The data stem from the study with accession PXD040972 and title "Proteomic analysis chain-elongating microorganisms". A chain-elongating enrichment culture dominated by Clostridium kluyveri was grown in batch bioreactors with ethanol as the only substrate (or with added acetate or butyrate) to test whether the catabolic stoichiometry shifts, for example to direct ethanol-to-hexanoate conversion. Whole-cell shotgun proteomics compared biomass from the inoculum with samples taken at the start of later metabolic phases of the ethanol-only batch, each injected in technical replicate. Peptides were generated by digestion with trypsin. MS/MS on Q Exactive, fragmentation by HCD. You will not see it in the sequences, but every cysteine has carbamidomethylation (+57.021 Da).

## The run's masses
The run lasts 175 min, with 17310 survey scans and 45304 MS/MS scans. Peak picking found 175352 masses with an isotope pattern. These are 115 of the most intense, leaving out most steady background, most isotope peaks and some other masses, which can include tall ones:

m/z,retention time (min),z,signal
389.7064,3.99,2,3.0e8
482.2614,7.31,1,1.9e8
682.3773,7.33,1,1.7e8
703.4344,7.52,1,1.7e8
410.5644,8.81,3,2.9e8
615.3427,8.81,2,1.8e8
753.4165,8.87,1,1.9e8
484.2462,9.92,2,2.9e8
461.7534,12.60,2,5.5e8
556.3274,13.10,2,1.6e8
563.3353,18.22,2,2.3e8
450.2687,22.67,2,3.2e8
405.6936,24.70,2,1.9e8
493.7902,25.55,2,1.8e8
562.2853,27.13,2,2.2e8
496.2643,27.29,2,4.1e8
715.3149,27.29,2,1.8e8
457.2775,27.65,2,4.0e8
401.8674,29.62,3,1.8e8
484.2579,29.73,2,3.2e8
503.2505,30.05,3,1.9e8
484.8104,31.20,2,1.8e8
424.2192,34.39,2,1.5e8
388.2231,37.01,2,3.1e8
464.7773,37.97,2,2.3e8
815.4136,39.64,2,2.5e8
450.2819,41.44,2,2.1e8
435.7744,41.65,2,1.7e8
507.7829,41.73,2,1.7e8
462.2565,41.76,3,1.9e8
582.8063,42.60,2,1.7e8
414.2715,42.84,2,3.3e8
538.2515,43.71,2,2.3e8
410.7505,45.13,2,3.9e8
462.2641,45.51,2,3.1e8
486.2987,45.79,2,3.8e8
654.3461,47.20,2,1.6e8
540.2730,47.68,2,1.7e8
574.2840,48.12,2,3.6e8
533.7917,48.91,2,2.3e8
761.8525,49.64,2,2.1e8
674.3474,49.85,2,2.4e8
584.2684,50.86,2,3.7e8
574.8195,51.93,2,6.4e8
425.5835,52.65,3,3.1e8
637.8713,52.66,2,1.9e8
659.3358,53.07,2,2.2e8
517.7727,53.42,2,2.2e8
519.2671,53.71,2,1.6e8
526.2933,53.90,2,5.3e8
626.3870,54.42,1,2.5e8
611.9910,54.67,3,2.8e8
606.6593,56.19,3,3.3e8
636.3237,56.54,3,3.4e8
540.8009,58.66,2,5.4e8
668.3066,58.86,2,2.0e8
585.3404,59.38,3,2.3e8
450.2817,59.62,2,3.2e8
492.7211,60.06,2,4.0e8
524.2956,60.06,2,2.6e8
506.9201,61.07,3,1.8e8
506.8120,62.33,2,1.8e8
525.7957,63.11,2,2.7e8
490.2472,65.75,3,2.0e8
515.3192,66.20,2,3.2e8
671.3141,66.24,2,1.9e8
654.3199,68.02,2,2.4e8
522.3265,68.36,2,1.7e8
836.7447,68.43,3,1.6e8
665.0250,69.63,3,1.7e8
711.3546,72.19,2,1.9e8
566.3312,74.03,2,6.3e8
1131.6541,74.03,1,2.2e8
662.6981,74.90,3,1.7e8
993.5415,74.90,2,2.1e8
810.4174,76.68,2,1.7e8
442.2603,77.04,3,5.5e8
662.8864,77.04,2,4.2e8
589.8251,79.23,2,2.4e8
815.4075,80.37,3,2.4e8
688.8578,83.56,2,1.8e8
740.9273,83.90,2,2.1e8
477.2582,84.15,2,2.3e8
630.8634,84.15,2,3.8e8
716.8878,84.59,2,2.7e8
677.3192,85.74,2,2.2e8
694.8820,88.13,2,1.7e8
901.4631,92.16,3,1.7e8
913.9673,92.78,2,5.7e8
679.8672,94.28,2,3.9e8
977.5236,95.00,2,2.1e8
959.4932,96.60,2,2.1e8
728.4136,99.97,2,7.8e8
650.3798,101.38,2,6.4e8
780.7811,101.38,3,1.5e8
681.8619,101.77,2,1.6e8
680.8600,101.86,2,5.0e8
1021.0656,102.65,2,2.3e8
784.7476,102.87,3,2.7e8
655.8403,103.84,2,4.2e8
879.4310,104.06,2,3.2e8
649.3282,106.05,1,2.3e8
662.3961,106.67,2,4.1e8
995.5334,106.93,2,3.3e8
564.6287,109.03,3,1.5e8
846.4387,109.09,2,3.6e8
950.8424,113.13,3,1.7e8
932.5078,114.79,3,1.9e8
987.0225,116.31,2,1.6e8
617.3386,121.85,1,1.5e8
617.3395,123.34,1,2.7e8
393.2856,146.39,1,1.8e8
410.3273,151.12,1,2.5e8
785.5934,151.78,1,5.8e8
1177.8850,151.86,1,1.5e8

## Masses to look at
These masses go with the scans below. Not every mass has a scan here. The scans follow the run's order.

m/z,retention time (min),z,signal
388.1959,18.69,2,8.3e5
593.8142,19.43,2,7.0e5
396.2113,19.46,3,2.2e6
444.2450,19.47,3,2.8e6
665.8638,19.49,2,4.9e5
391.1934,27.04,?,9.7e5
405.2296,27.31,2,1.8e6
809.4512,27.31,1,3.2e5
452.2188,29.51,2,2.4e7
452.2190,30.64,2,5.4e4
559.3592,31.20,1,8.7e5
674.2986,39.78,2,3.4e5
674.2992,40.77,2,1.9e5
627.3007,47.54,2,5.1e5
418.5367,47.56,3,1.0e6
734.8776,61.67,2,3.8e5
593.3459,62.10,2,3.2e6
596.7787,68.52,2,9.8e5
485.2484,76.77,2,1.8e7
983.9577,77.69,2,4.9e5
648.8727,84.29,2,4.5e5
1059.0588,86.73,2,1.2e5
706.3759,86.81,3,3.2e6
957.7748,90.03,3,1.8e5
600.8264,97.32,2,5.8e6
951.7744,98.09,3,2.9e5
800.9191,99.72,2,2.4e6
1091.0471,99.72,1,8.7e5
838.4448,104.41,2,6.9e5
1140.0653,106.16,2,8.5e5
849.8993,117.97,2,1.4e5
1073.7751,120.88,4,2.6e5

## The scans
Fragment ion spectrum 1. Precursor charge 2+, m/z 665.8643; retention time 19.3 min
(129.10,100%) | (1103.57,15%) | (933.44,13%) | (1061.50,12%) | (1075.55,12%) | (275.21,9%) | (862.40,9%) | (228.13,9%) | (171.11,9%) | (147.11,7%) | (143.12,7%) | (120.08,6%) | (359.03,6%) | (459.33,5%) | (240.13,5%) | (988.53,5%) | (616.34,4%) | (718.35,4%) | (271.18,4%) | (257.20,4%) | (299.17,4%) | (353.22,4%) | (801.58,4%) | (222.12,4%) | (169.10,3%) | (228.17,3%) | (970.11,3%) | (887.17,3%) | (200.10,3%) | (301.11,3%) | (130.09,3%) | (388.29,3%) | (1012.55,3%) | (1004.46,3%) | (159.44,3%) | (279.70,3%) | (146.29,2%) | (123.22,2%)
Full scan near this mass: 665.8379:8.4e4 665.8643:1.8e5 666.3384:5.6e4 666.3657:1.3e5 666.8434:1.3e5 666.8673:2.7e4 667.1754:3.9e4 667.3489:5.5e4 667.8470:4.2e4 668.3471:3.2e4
Annotated peaks: 129.10 = y1-H2O; 1103.57 = y10; 275.21 = y2; 147.11 = y1; 459.33 = y4; 988.53 = y9; 616.34 = y11^2; 257.20 = y2-H2O; 228.17 = b2; 130.09 = y1-NH3; 388.29 = y3
Interpretation: VKDGDDLEAIKK
Estimated probability: 99%

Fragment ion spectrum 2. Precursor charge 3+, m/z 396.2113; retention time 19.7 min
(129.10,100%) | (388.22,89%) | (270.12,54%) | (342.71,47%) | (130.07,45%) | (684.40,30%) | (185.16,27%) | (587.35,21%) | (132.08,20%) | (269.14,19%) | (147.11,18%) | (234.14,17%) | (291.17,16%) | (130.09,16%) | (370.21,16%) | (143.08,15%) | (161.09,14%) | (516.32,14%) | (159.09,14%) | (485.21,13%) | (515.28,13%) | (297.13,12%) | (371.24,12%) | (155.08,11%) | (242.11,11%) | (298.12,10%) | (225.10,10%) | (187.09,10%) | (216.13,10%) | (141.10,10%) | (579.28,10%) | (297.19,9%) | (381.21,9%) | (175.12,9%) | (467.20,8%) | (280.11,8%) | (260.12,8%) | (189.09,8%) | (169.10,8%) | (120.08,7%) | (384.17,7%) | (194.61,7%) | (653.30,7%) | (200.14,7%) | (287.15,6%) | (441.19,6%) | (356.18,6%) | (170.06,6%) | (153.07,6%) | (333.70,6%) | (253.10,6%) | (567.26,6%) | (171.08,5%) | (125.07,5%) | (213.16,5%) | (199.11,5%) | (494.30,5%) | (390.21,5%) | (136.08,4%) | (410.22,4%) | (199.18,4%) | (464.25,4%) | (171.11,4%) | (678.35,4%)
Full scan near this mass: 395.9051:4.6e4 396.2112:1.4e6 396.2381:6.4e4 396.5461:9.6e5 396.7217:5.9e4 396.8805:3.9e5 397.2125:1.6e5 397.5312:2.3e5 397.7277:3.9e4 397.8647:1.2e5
Annotated peaks: 129.10 = y1-H2O; 388.22 = y4; 342.71 = y7^2; 684.40 = y7; 587.35 = y6; 147.11 = y1; 234.14 = y2; 291.17 = y3; 130.09 = y1-NH3; 370.21 = y4-H2O; 161.09 = ST-CO internal; 516.32 = y5; 159.09 = imm. W; 485.21 = b4-H2O; 297.13 = b2-H2O; 155.08 = PG internal; 242.11 = PGS internal; 298.12 = b2-NH3; 216.13 = y2-H2O; 141.10 = PA-CO internal; 297.19 = PAK internal; 189.09 = ST internal; 169.10 = PA internal; 384.17 = b3-H2O; 194.61 = y4^2; 653.30 = b6-H2O; 200.14 = AK internal; 287.15 = a2; 333.70 = y7-H2O^2; 171.08 = ST-H2O internal; 199.11 = TP internal; 171.11 = TP-CO internal
Interpretation: QWSTPAKPGSK
Estimated probability: 99%

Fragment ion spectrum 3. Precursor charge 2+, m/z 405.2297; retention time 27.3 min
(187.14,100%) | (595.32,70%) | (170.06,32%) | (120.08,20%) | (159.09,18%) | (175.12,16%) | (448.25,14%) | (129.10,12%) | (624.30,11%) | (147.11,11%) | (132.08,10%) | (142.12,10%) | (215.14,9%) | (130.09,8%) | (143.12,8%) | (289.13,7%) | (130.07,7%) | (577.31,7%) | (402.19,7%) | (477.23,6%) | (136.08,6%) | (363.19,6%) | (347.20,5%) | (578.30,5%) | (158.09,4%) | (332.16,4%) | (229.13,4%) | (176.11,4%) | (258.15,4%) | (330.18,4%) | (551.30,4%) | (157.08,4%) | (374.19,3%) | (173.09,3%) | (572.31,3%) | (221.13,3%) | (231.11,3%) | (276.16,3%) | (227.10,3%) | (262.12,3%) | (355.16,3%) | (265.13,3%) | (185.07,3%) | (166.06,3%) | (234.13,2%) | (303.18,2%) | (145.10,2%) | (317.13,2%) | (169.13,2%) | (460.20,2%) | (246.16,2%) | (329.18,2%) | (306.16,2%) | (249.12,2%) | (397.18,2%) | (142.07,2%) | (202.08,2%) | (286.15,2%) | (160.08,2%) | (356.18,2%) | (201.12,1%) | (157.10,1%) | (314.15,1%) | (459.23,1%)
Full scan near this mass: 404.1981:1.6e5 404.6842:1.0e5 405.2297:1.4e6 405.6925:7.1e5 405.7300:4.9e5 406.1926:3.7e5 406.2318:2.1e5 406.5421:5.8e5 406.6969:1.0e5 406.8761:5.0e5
Annotated peaks: 187.14 = a2; 595.32 = y5; 120.08 = imm. F; 175.12 = y1; 448.25 = y4; 215.14 = b2; 577.31 = y5-H2O; 347.20 = y3; 578.30 = y5-NH3; 158.09 = y1-NH3; 229.13 = y2-NH3; 330.18 = y3-NH3; 173.09 = TA internal; 221.13 = FT-CO internal; 231.11 = FT-H2O internal; 145.10 = TA-CO internal; 246.16 = y2; 249.12 = FT internal
Interpretation: TIFTTAR
Estimated probability: 98%

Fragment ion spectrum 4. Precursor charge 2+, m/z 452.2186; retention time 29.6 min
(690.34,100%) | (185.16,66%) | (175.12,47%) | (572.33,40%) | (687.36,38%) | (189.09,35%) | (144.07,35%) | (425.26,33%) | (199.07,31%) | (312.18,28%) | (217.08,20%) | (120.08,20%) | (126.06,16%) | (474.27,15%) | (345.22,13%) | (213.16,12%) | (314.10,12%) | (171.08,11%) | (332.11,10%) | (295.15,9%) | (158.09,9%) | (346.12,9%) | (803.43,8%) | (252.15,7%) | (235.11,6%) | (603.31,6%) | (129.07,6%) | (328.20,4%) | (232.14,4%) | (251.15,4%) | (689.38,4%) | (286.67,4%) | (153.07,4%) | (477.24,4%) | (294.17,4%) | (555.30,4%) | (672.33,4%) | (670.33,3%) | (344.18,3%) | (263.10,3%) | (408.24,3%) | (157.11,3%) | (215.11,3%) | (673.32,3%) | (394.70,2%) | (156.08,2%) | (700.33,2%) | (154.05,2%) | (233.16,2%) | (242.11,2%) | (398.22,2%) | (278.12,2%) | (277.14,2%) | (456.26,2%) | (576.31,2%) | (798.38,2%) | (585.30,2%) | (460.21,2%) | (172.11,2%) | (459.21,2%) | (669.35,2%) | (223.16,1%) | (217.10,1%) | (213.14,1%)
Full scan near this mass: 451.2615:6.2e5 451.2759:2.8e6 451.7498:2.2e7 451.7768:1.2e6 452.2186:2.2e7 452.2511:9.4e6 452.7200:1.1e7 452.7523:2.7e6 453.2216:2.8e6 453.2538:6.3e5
Annotated peaks: 175.12 = y1; 572.33 = y4; 687.36 = y5; 189.09 = a2; 425.26 = y3; 199.07 = b2-H2O; 312.18 = y2; 217.08 = b2; 120.08 = imm. F; 314.10 = b3-H2O; 332.11 = b3; 295.15 = y2-NH3; 158.09 = y1-NH3; 235.11 = DF-CO internal; 251.15 = LH internal; 286.67 = y4^2; 294.17 = y2-H2O; 555.30 = y4-NH3; 670.33 = y5-NH3; 344.18 = y5^2; 263.10 = DF internal; 408.24 = y3-NH3; 157.11 = y1-H2O; 394.70 = y6^2; 398.22 = FLH internal; 669.35 = y5-H2O; 223.16 = LH-CO internal
Interpretation: DTDFLHR
Estimated probability: 99%

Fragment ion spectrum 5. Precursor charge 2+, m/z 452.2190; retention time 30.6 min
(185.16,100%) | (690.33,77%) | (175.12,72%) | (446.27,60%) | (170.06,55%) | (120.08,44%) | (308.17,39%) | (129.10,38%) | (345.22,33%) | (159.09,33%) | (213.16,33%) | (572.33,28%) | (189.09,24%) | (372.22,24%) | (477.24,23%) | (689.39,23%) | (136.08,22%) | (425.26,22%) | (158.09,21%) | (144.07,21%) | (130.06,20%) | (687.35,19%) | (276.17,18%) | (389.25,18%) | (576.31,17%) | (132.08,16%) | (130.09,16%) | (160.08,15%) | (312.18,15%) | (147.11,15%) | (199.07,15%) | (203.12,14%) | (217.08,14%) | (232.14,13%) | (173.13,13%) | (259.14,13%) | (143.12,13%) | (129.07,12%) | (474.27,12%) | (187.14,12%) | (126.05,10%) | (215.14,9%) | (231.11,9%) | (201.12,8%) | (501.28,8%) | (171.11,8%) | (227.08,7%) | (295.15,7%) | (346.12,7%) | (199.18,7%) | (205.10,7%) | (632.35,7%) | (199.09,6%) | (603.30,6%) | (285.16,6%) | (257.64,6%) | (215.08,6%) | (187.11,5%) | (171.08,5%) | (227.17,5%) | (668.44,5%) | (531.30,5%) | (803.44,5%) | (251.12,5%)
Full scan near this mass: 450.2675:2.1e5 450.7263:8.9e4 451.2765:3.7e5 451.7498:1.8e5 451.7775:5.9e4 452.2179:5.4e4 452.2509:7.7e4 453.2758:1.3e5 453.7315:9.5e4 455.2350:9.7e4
The same precursor as scan 4. Shared peaks include that scan's b2, y1, y2, y3, y4 and y5.
Annotated peaks: 175.12 = y1; 120.08 = imm. F; 572.33 = y4; 189.09 = a2; 425.26 = y3; 158.09 = y1-NH3; 687.35 = y5; 312.18 = y2; 199.07 = b2-H2O; 217.08 = b2; 295.15 = y2-NH3
Interpretation: DTDFLHR
Estimated probability: 98%

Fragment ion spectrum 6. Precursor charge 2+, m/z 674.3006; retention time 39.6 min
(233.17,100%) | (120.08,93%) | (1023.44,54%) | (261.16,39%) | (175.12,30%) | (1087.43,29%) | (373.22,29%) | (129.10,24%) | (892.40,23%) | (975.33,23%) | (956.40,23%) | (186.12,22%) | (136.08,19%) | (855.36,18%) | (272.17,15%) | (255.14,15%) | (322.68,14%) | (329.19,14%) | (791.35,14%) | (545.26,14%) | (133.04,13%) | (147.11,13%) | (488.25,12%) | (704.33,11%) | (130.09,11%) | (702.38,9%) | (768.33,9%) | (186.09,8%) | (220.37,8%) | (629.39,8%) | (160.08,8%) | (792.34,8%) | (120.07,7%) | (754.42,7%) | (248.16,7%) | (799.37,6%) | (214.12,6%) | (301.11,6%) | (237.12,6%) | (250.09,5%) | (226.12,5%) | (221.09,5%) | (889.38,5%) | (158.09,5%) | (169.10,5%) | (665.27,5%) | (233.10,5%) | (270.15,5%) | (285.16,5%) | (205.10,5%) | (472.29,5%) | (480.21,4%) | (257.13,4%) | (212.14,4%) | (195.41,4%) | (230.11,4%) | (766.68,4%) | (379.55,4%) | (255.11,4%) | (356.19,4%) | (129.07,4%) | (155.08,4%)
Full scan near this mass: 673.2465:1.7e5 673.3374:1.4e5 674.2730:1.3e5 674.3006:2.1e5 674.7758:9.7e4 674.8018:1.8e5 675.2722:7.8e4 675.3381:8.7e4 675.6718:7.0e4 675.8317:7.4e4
Annotated peaks: 233.17 = a2; 120.08 = imm. F; 1023.44 = y9-CH4SO; 261.16 = b2; 175.12 = y1; 1087.43 = y9; 892.40 = y8-CH4SO; 956.40 = y8; 855.36 = y7; 791.35 = y7-CH4SO; 488.25 = y4-CH4SO; 704.33 = y6-CH4SO; 768.33 = y6; 158.09 = y1-NH3
Interpretation: FIMTSSEM[+15.9949]TER
Estimated probability: 99%

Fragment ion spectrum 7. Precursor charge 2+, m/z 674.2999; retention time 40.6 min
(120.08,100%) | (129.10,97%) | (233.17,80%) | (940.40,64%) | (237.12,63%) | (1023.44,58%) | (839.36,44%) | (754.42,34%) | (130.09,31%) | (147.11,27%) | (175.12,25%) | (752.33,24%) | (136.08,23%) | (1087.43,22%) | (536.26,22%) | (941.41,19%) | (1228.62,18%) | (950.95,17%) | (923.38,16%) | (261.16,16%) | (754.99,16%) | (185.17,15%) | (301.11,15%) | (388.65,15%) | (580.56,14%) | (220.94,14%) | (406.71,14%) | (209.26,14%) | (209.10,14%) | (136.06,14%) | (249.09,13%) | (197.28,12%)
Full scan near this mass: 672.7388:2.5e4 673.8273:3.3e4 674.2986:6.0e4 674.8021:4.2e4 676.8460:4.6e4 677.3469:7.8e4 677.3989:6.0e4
Same precursor as scan 6. A modification may sit on another residue here, which would move the fragments between the two sites. The peaks in common include that scan's b2, y1 and y9.
Annotated peaks: 120.08 = imm. F; 233.17 = a2; 940.40 = y8; 1023.44 = y9-CH4SO; 839.36 = y7; 175.12 = y1; 752.33 = y6; 1087.43 = y9; 536.26 = y4; 923.38 = y8-NH3; 261.16 = b2; 249.09 = M[+15.9949]T internal
Interpretation: FIM[+15.9949]TSSEMTER
Estimated probability: 99%

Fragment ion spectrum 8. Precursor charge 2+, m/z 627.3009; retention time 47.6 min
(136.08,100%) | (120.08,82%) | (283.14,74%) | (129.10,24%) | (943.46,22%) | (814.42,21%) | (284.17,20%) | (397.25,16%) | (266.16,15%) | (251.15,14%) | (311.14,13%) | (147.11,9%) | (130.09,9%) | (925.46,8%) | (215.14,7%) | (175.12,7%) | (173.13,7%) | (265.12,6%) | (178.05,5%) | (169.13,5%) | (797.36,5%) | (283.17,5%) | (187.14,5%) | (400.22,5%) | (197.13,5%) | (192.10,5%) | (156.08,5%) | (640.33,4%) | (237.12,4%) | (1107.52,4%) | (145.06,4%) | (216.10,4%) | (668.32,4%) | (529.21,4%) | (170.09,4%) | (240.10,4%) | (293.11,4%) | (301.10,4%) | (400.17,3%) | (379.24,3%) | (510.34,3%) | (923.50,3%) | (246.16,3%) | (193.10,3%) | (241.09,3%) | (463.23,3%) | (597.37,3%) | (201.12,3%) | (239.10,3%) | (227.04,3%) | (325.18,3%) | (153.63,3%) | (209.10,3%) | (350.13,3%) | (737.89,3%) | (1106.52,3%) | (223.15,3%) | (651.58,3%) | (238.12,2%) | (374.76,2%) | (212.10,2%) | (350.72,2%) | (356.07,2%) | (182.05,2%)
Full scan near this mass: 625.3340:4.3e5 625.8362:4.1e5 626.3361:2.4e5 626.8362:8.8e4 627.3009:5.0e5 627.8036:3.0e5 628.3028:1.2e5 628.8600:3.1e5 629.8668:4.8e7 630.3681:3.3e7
Annotated peaks: 136.08 = imm. Y; 120.08 = imm. F; 283.14 = a2; 129.10 = y1-H2O; 943.46 = y8; 814.42 = y7; 284.17 = y2; 397.25 = y3; 266.16 = y2-H2O; 251.15 = LH internal; 311.14 = b2; 147.11 = y1; 130.09 = y1-NH3; 925.46 = y8-H2O; 173.13 = SI-CO internal; 265.12 = YE-CO internal; 293.11 = YE internal; 379.24 = y3-H2O; 510.34 = y4; 463.23 = y8-H2O^2; 597.37 = y5; 201.12 = SI internal; 350.13 = YEG internal; 1106.52 = y9; 223.15 = LH-CO internal
Interpretation: FYEGCSILHK
Estimated probability: 99%

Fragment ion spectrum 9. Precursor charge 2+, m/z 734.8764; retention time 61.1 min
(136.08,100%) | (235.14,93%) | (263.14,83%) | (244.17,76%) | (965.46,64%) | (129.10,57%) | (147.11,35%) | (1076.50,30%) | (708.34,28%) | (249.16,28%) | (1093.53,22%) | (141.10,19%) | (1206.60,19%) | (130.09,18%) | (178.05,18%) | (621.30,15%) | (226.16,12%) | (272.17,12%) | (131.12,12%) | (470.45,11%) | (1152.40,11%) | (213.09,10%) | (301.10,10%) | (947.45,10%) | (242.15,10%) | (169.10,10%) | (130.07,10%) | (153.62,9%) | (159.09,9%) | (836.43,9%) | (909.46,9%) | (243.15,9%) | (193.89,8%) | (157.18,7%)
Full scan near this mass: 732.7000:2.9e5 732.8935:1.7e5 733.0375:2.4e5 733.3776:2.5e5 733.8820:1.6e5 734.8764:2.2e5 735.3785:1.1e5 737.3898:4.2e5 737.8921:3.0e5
Annotated peaks: 136.08 = imm. Y; 235.14 = a2; 263.14 = b2; 965.46 = y9; 129.10 = y1-H2O; 147.11 = y1; 1076.50 = y10-NH3; 708.34 = y6; 1093.53 = y10; 1206.60 = y11; 130.09 = y1-NH3; 621.30 = y5; 947.45 = y9-H2O; 242.15 = LQ internal
Interpretation: VYLQGSISSCNLK
Estimated probability: 99%

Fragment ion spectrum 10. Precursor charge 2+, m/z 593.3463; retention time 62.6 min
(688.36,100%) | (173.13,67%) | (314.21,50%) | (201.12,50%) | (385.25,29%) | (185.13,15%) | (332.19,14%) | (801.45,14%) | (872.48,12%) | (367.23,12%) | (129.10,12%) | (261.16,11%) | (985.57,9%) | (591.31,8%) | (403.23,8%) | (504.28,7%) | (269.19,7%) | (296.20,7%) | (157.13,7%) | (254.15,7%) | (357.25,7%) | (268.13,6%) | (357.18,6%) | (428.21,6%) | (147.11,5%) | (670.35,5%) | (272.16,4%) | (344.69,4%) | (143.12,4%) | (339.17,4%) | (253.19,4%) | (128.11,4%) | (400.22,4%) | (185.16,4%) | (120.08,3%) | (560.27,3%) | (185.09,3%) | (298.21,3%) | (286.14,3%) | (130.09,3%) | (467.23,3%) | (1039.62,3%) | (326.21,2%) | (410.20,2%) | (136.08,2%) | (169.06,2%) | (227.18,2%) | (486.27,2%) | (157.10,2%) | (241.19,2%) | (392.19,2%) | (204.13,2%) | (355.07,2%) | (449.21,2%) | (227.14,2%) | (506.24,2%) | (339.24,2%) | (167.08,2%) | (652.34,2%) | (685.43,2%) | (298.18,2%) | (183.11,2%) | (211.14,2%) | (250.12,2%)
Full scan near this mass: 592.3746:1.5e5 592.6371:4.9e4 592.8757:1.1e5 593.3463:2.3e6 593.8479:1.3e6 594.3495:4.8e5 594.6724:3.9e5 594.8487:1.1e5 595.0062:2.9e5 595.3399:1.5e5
Annotated peaks: 688.36 = y8; 173.13 = a2; 314.21 = b3; 201.12 = b2; 385.25 = b4; 185.13 = LA internal; 332.19 = y4; 801.45 = y9; 872.48 = y10; 367.23 = b4-H2O; 129.10 = y1-H2O; 261.16 = y3; 985.57 = y11; 591.31 = y7; 403.23 = y5; 504.28 = y6; 296.20 = b3-H2O; 157.13 = LA-CO internal; 357.25 = a4; 268.13 = PST-H2O internal; 357.18 = PSTA internal; 428.21 = PSTAA internal; 147.11 = y1; 670.35 = y8-H2O; 344.69 = y8^2; 185.09 = PS internal; 298.21 = ILA internal; 286.14 = PST internal; 130.09 = y1-NH3; 227.18 = IL internal; 486.27 = y6-H2O; 157.10 = PS-CO internal; 204.13 = y2; 167.08 = PS-H2O internal; 298.18 = IPS internal; 183.11 = b2-H2O; 211.14 = IP internal
Interpretation: SILAIPSTAAGGK
Estimated probability: 99%

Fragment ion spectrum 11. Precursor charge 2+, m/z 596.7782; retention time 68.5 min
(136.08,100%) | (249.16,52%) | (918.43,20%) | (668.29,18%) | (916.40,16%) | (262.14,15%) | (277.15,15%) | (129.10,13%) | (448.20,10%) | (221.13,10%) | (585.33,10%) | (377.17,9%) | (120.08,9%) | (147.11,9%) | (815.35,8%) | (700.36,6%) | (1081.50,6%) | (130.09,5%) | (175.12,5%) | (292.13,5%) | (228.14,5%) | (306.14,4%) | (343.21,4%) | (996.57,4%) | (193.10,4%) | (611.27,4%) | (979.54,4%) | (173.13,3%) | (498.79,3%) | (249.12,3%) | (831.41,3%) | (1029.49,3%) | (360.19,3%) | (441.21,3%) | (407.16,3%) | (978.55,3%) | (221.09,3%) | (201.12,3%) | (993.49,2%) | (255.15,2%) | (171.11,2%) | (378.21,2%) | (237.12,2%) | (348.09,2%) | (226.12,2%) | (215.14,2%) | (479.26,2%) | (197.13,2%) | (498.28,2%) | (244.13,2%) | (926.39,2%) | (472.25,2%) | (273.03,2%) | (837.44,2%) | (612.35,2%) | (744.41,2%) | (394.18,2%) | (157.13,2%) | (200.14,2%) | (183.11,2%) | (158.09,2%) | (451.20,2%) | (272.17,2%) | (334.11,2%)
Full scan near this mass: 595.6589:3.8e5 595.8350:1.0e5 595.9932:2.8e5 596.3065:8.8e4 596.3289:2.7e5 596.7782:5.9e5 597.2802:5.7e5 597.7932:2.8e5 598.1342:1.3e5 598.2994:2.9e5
Annotated peaks: 136.08 = imm. Y; 249.16 = a2; 668.29 = y6; 916.40 = y8; 262.14 = y2; 277.15 = b2; 129.10 = y1-H2O; 448.20 = y4; 221.13 = TF-CO internal; 377.17 = y3; 120.08 = imm. F; 147.11 = y1; 815.35 = y7; 130.09 = y1-NH3; 292.13 = GYA internal; 306.14 = TFG internal; 193.10 = GY-CO internal; 611.27 = y5; 249.12 = TF internal; 1029.49 = y9; 360.19 = b3-H2O; 407.16 = GYAD internal; 221.09 = GY internal; 378.21 = b3; 215.14 = LT internal; 197.13 = LT-H2O internal; 244.13 = y2-H2O
Interpretation: YLTFGYADDK
Estimated probability: 99%

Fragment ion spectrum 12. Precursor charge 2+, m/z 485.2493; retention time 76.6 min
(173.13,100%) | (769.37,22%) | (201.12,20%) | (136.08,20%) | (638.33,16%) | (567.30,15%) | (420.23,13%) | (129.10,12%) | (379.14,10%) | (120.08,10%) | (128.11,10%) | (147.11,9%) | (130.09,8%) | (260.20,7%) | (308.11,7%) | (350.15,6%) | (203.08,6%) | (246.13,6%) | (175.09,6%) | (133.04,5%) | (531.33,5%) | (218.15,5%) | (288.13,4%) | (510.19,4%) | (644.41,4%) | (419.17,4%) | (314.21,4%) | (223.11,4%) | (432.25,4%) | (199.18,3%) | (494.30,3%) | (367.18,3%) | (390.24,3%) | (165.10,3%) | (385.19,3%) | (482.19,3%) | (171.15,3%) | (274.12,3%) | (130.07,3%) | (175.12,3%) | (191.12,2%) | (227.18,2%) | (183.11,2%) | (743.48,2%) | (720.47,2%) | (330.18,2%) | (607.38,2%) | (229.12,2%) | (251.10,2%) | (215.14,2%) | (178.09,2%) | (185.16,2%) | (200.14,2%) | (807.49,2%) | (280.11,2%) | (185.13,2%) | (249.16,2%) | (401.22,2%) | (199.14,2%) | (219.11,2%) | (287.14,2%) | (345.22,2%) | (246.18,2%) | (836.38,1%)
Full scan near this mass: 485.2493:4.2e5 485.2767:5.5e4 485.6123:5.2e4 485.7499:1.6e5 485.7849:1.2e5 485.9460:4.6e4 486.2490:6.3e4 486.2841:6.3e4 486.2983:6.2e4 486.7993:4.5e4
Annotated peaks: 173.13 = a2; 769.37 = y6; 201.12 = b2; 638.33 = y5; 567.30 = y4; 420.23 = y3; 129.10 = y1-H2O; 379.14 = AFC internal; 120.08 = imm. F; 147.11 = y1; 130.09 = y1-NH3; 260.20 = y2; 308.11 = FC internal; 350.15 = MAF internal; 203.08 = MA internal; 246.13 = CL-CO internal; 175.09 = MA-CO internal; 133.04 = imm. C(cam); 510.19 = MAFC internal; 385.19 = y6^2; 274.12 = CL internal; 191.12 = AF-CO internal; 183.11 = b2-H2O; 280.11 = FC-CO internal; 219.11 = AF internal
Interpretation: SIMAFCLK
Estimated probability: 99%

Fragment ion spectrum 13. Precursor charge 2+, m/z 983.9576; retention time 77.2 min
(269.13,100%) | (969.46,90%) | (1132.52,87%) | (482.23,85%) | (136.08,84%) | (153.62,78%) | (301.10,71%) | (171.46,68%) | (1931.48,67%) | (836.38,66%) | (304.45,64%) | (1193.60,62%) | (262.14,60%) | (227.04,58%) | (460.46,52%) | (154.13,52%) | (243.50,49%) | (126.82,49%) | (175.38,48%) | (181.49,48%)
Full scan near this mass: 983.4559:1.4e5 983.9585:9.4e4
Annotated peaks: 269.13 = PGN internal; 969.46 = y9; 1132.52 = y10; 482.23 = y4; 136.08 = imm. Y; 262.14 = y2
Interpretation: TSIPGNYTYTGTVEGYDK with an M+1 precursor
Estimated probability: 60%

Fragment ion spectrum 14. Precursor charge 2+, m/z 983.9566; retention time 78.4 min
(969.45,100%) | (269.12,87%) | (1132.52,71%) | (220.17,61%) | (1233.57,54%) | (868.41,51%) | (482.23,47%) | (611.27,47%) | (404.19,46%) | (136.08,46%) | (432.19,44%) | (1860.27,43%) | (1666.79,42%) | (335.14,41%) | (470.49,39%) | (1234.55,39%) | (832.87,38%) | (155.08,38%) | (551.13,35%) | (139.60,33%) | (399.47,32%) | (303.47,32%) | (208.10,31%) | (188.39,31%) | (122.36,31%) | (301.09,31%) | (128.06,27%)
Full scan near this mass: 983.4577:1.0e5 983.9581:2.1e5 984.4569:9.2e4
Annotated peaks: 969.45 = y9; 269.12 = PGN internal; 1132.52 = y10; 1233.57 = y11; 868.41 = y8; 482.23 = y4; 611.27 = y5; 136.08 = imm. Y; 432.19 = PGNY internal; 335.14 = GNY internal; 832.87 = y15^2
Interpretation: TSIPGNYTYTGTVEGYDK with an M+1 precursor
Estimated probability: 90%

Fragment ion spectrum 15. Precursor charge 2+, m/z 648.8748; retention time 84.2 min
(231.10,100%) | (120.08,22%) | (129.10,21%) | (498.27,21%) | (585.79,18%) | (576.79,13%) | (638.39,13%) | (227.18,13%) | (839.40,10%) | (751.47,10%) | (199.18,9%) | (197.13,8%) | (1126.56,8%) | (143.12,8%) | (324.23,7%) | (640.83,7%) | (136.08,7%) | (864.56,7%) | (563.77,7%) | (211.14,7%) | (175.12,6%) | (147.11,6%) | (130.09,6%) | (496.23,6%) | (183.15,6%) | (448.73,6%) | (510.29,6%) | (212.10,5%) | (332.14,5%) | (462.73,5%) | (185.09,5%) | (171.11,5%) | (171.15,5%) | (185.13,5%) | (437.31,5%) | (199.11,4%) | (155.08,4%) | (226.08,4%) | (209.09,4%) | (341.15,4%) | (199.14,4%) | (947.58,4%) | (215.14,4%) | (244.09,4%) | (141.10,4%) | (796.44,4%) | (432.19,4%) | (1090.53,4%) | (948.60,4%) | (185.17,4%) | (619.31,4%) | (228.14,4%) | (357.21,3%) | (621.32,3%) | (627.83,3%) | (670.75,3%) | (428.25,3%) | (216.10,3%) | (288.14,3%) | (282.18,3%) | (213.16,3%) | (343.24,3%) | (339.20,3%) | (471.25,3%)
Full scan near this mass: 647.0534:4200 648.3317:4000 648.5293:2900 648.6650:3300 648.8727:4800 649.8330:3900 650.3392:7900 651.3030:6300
Annotated peaks: 231.10 = y2; 638.39 = b6; 751.47 = b7; 324.23 = PIL internal; 864.56 = b8; 332.14 = y3; 437.31 = PILL internal; 357.21 = b3; 428.25 = b4; 339.20 = b3-H2O
Interpretation: KLDAPILLTTPD
Estimated probability: 99%

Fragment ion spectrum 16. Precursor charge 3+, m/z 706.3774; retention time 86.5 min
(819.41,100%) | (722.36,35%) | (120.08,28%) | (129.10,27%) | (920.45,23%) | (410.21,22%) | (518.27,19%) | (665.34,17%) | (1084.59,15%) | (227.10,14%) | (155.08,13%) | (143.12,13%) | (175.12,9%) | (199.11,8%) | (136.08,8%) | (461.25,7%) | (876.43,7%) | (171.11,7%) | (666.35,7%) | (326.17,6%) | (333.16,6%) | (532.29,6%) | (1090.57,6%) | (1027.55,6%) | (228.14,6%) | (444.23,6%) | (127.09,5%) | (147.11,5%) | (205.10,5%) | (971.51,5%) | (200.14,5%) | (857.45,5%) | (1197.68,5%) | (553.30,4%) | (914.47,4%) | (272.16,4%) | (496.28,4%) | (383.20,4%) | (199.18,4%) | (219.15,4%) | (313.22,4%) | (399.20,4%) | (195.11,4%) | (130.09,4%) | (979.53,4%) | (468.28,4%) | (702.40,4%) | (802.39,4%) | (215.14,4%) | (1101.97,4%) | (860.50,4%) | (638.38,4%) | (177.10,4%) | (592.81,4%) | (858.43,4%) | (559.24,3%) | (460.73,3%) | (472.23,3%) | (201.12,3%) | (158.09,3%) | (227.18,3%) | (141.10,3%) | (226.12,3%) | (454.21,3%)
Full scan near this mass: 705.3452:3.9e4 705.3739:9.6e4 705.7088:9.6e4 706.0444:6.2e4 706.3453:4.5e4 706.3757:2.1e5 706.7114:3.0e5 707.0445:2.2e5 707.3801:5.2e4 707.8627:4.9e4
Annotated peaks: 819.41 = y8; 722.36 = y7; 120.08 = imm. F; 920.45 = y9; 410.21 = y8^2; 518.27 = y5; 665.34 = y6; 1084.59 = b11; 227.10 = PE internal; 155.08 = PG internal; 143.12 = GL-CO internal; 175.12 = y1; 199.11 = TP internal; 461.25 = y4; 171.11 = GL internal; 326.17 = PEV internal; 333.16 = FGQ internal; 532.29 = b5; 1090.57 = y11; 1027.55 = b10; 228.14 = GLG internal; 444.23 = y4-NH3; 127.09 = PG-CO internal; 205.10 = FG internal; 200.14 = b2; 857.45 = b8; 1197.68 = b12; 553.30 = PEVGLG internal; 914.47 = b9; 272.16 = GIT internal; 496.28 = PEVGL internal; 383.20 = PEVG internal; 802.39 = y8-NH3; 215.14 = IT internal; 177.10 = FG-CO internal; 460.73 = y9^2; 158.09 = y1-NH3; 226.12 = QP internal
Interpretation: AKFGQPEVGLGITPGFGGTQR
Estimated probability: 99%

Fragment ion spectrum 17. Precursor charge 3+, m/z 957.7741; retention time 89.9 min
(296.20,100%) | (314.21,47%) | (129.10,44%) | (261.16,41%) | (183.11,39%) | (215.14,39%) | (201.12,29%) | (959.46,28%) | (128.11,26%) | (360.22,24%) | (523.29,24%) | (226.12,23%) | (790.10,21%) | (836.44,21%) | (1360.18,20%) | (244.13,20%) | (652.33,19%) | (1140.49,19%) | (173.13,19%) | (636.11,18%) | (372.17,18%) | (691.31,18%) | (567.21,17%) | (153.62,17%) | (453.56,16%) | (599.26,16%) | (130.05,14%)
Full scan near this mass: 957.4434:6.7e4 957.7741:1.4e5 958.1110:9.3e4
Annotated peaks: 296.20 = b3-H2O; 314.21 = b3; 129.10 = y1-H2O; 261.16 = y2; 183.11 = b2-H2O; 215.14 = TL internal; 201.12 = b2; 959.46 = y8; 360.22 = y3; 523.29 = y4; 244.13 = y2-NH3; 652.33 = y5; 173.13 = a2
Interpretation: VTLVFN[+0.9840]KEM[+15.9949]DSGTLNDEGSYEYVNK with an M+2 precursor
Estimated probability: 40%
Could also be: VTLVFNKEM[+15.9949]DSGTLN[+0.9840]DEGSYEYVNK with an M+2 precursor, 40%; VTLVFNKEM[+15.9949]DSGTLNDEGSYEYVNK with an M+3 precursor, 5%
Deamidation and a 13C precursor both add about 1 Da.

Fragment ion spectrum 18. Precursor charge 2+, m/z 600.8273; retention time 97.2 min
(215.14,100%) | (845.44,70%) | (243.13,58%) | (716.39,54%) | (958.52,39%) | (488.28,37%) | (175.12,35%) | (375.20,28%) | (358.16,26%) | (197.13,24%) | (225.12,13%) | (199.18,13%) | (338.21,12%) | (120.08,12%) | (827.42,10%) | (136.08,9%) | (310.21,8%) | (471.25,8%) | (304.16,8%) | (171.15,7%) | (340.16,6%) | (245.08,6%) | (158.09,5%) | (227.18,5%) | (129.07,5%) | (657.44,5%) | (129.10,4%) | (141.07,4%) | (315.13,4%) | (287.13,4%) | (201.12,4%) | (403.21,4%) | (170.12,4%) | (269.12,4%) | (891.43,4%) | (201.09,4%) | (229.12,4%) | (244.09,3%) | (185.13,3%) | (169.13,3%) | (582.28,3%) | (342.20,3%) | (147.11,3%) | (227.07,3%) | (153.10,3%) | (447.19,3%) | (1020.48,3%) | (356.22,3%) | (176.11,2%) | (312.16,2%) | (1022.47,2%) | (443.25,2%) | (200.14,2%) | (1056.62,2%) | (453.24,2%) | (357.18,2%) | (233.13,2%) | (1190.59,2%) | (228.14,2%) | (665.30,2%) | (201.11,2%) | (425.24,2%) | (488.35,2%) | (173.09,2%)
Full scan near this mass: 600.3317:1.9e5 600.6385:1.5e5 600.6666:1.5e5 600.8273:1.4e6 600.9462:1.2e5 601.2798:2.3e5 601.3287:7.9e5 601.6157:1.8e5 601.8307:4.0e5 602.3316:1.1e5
Annotated peaks: 215.14 = a2; 845.44 = y7; 243.13 = b2; 716.39 = y6; 958.52 = y8; 488.28 = y4; 175.12 = y1; 375.20 = y3; 358.16 = IED internal; 225.12 = b2-H2O; 199.18 = LI-CO internal; 338.21 = b3-H2O; 827.42 = y7-H2O; 304.16 = y2; 245.08 = ED internal; 158.09 = y1-NH3; 227.18 = LI internal; 287.13 = y2-NH3; 201.12 = DI-CO internal; 201.09 = AE internal; 229.12 = DI internal; 185.13 = IA internal; 582.28 = b5-H2O; 342.20 = DII internal; 227.07 = ED-H2O internal; 356.22 = b3; 173.09 = AE-CO internal
Interpretation: ELIEDIIAER
Estimated probability: 99%

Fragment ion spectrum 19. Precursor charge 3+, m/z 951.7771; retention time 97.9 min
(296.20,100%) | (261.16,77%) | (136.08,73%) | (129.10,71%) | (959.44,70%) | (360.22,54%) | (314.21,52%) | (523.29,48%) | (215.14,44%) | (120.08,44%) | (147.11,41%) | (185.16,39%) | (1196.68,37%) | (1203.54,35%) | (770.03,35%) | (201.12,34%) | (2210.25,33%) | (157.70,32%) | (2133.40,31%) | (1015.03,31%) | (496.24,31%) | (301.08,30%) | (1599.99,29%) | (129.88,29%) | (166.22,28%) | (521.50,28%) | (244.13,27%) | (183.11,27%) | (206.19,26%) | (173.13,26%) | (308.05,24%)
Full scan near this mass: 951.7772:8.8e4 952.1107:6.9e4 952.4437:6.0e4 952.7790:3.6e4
Annotated peaks: 296.20 = b3-H2O; 261.16 = y2; 136.08 = imm. Y; 129.10 = y1-H2O; 959.44 = y8; 360.22 = y3; 314.21 = b3; 523.29 = y4; 215.14 = TL internal; 120.08 = imm. F; 147.11 = y1; 201.12 = b2; 244.13 = y2-NH3; 183.11 = b2-H2O; 173.13 = a2
Interpretation: VTLVFNKEMDSGTLN[+0.9840]DEGSYEYVNK
Estimated probability: 50%
Could also be: VTLVFN[+0.9840]KEMDSGTLNDEGSYEYVNK, 25%; VTLVFNKEMDSGTLNDEGSYEYVNK with an M+1 precursor, 15%
Deamidation and a 13C precursor both add about 1 Da.

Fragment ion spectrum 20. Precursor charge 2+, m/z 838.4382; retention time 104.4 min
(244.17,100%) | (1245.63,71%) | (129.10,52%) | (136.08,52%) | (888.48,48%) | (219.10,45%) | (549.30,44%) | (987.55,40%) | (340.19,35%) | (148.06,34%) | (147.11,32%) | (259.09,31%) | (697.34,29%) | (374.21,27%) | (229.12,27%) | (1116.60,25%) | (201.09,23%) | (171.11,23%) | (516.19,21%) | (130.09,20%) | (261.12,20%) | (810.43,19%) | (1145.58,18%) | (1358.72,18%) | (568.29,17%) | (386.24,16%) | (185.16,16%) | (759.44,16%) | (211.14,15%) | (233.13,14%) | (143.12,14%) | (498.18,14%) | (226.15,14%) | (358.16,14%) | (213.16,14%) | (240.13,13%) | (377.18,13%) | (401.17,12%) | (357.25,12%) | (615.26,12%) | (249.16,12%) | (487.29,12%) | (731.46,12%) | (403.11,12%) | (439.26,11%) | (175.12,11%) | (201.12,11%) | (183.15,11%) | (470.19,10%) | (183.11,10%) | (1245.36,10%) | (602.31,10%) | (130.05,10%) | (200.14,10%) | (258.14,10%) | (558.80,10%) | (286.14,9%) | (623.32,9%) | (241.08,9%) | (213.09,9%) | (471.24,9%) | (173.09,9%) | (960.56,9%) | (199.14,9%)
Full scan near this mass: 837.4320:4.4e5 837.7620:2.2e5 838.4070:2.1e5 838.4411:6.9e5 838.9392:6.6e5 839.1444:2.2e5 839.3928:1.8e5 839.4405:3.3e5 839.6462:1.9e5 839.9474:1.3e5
Annotated peaks: 1245.63 = b11; 136.08 = imm. Y; 888.48 = b8; 219.10 = y2; 549.30 = b5; 987.55 = b9; 340.19 = PLE internal; 148.06 = y1; 697.34 = PLEVEE internal; 374.21 = YPL internal; 1116.60 = b10; 201.09 = y2-H2O; 1358.72 = b12; 568.29 = PLEVE internal; 386.24 = b4; 759.44 = b7; 358.16 = EVE internal; 240.13 = ASV-H2O internal; 439.26 = PLEV internal; 183.11 = b2-NH3; 130.05 = y1-H2O; 200.14 = b2; 258.14 = ASV internal; 558.80 = b10^2; 623.32 = b11^2; 471.24 = LEVE internal
Interpretation: KASVYPLEVEELVAE
Estimated probability: 90%

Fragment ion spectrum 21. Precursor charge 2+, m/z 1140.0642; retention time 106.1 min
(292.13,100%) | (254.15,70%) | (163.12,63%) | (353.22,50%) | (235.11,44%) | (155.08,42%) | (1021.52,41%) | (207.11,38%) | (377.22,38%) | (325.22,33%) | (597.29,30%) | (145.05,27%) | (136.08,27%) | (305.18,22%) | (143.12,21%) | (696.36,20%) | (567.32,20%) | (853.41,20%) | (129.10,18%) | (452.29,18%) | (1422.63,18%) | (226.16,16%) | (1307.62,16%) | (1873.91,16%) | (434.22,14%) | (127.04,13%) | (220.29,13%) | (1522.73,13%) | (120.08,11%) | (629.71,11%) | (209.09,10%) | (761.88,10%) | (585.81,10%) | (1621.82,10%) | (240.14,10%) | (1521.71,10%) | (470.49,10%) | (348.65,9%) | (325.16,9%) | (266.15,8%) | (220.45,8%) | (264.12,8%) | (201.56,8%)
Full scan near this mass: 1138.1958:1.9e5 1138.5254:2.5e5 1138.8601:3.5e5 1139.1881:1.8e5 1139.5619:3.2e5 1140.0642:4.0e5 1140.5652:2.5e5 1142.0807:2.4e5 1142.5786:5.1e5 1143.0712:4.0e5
Annotated peaks: 292.13 = b3; 254.15 = PGV internal; 353.22 = PGVV internal; 235.11 = b2; 1021.52 = y9; 207.11 = a2; 597.29 = y5; 136.08 = imm. Y; 305.18 = y3; 696.36 = y6; 567.32 = PGVVVD internal; 129.10 = y1-H2O; 452.29 = PGVVV internal; 1422.63 = y13; 1307.62 = y12; 1873.91 = y18; 434.22 = y4; 1521.71 = y14
Interpretation: AYGIPGVVVDGNDPVEVYEASK with an M+1 precursor
Estimated probability: 99%

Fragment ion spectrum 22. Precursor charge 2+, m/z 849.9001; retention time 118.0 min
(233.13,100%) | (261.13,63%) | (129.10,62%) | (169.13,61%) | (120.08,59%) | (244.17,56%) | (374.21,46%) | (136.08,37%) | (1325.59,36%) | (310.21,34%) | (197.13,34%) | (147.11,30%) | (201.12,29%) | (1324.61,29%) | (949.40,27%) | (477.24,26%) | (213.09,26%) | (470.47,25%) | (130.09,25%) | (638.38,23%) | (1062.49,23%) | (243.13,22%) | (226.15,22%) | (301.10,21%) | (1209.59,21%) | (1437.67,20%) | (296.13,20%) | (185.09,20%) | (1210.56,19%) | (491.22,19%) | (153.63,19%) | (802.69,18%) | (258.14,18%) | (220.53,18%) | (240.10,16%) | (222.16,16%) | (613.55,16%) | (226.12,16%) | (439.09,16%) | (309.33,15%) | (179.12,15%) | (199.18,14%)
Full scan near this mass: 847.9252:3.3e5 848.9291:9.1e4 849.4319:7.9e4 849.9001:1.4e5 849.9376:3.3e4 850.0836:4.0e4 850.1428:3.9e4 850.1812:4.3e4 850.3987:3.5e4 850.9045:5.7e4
Annotated peaks: 233.13 = a2; 261.13 = b2; 129.10 = y1-H2O; 120.08 = imm. F; 374.21 = b3; 310.21 = b3-CH4SO; 197.13 = b2-CH4SO; 147.11 = y1; 1324.61 = y11; 949.40 = y8; 130.09 = y1-NH3; 1062.49 = y9; 1209.59 = y10; 1437.67 = y12; 258.14 = y2-H2O
Interpretation: M[+15.9949]LLDFLDDLENSEK with an M+1 precursor
Estimated probability: 90%

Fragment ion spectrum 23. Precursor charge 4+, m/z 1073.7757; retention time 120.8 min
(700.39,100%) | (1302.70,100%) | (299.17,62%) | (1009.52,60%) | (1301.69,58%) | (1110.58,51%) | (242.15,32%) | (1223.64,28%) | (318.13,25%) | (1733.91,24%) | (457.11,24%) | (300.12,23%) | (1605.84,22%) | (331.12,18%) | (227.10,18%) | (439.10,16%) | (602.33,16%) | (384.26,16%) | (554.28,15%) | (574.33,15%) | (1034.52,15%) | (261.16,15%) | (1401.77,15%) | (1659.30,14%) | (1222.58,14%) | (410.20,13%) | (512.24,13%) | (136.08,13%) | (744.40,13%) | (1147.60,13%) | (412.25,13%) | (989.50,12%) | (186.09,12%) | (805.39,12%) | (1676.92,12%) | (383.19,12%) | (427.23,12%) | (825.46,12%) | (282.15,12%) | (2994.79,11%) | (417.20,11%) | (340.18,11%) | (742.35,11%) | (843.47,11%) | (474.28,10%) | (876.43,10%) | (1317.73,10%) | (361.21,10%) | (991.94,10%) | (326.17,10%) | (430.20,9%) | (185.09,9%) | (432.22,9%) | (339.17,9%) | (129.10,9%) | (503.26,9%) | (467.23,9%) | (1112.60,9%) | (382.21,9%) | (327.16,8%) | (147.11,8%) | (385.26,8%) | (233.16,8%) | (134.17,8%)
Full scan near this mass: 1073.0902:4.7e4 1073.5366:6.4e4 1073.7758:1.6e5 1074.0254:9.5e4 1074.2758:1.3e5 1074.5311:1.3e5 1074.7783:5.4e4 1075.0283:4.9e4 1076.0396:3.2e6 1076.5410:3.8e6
Annotated peaks: 1009.52 = y9; 1110.58 = y10; 1223.64 = y11; 318.13 = b3; 300.12 = b3-H2O; 1222.58 = y22^2; 417.20 = b4; 185.09 = b2-H2O
Interpretation: TTDVTGSISLPEGVEMVMPGDHIDMNVELITPVAMHEGLR with an M+1 precursor
Estimated probability: 50%
Could also be: TTDVTGSISLPEGVEMVMPGDHIDMN[+0.9840]VELITPVAMHEGLR, 10%
Deamidation and a 13C precursor both add about 1 Da.

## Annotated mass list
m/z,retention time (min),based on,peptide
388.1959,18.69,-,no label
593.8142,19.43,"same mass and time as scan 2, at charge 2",QWSTPAKPGSK
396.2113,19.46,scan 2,QWSTPAKPGSK
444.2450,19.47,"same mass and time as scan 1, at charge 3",VKDGDDLEAIKK
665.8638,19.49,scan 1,VKDGDDLEAIKK
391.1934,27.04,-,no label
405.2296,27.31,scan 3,TIFTTAR
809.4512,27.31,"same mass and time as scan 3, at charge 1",TIFTTAR
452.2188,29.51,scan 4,DTDFLHR
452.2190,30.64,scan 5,DTDFLHR
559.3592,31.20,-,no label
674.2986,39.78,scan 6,FIMTSSEM[+15.9949]TER
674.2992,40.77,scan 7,FIM[+15.9949]TSSEMTER
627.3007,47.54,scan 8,FYEGCSILHK
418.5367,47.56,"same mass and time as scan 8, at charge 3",FYEGCSILHK
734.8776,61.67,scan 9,VYLQGSISSCNLK
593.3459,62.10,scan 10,SILAIPSTAAGGK
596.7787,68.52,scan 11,YLTFGYADDK
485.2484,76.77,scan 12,SIMAFCLK
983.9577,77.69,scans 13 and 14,TSIPGNYTYTGTVEGYDK with an M+1 precursor
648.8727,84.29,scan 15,KLDAPILLTTPD
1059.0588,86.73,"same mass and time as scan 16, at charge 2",AKFGQPEVGLGITPGFGGTQR
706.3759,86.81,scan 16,AKFGQPEVGLGITPGFGGTQR
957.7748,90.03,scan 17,VTLVFN[+0.9840]KEM[+15.9949]DSGTLNDEGSYEYVNK with an M+2 precursor (uncertain)
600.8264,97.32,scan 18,ELIEDIIAER
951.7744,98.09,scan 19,VTLVFNKEMDSGTLN[+0.9840]DEGSYEYVNK (uncertain)
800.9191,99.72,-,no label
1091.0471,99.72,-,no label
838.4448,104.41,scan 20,KASVYPLEVEELVAE
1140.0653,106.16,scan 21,AYGIPGVVVDGNDPVEVYEASK with an M+1 precursor
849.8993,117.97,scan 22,M[+15.9949]LLDFLDDLENSEK with an M+1 precursor
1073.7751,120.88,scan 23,TTDVTGSISLPEGVEMVMPGDHIDMNVELITPVAMHEGLR with an M+1 precursor (uncertain)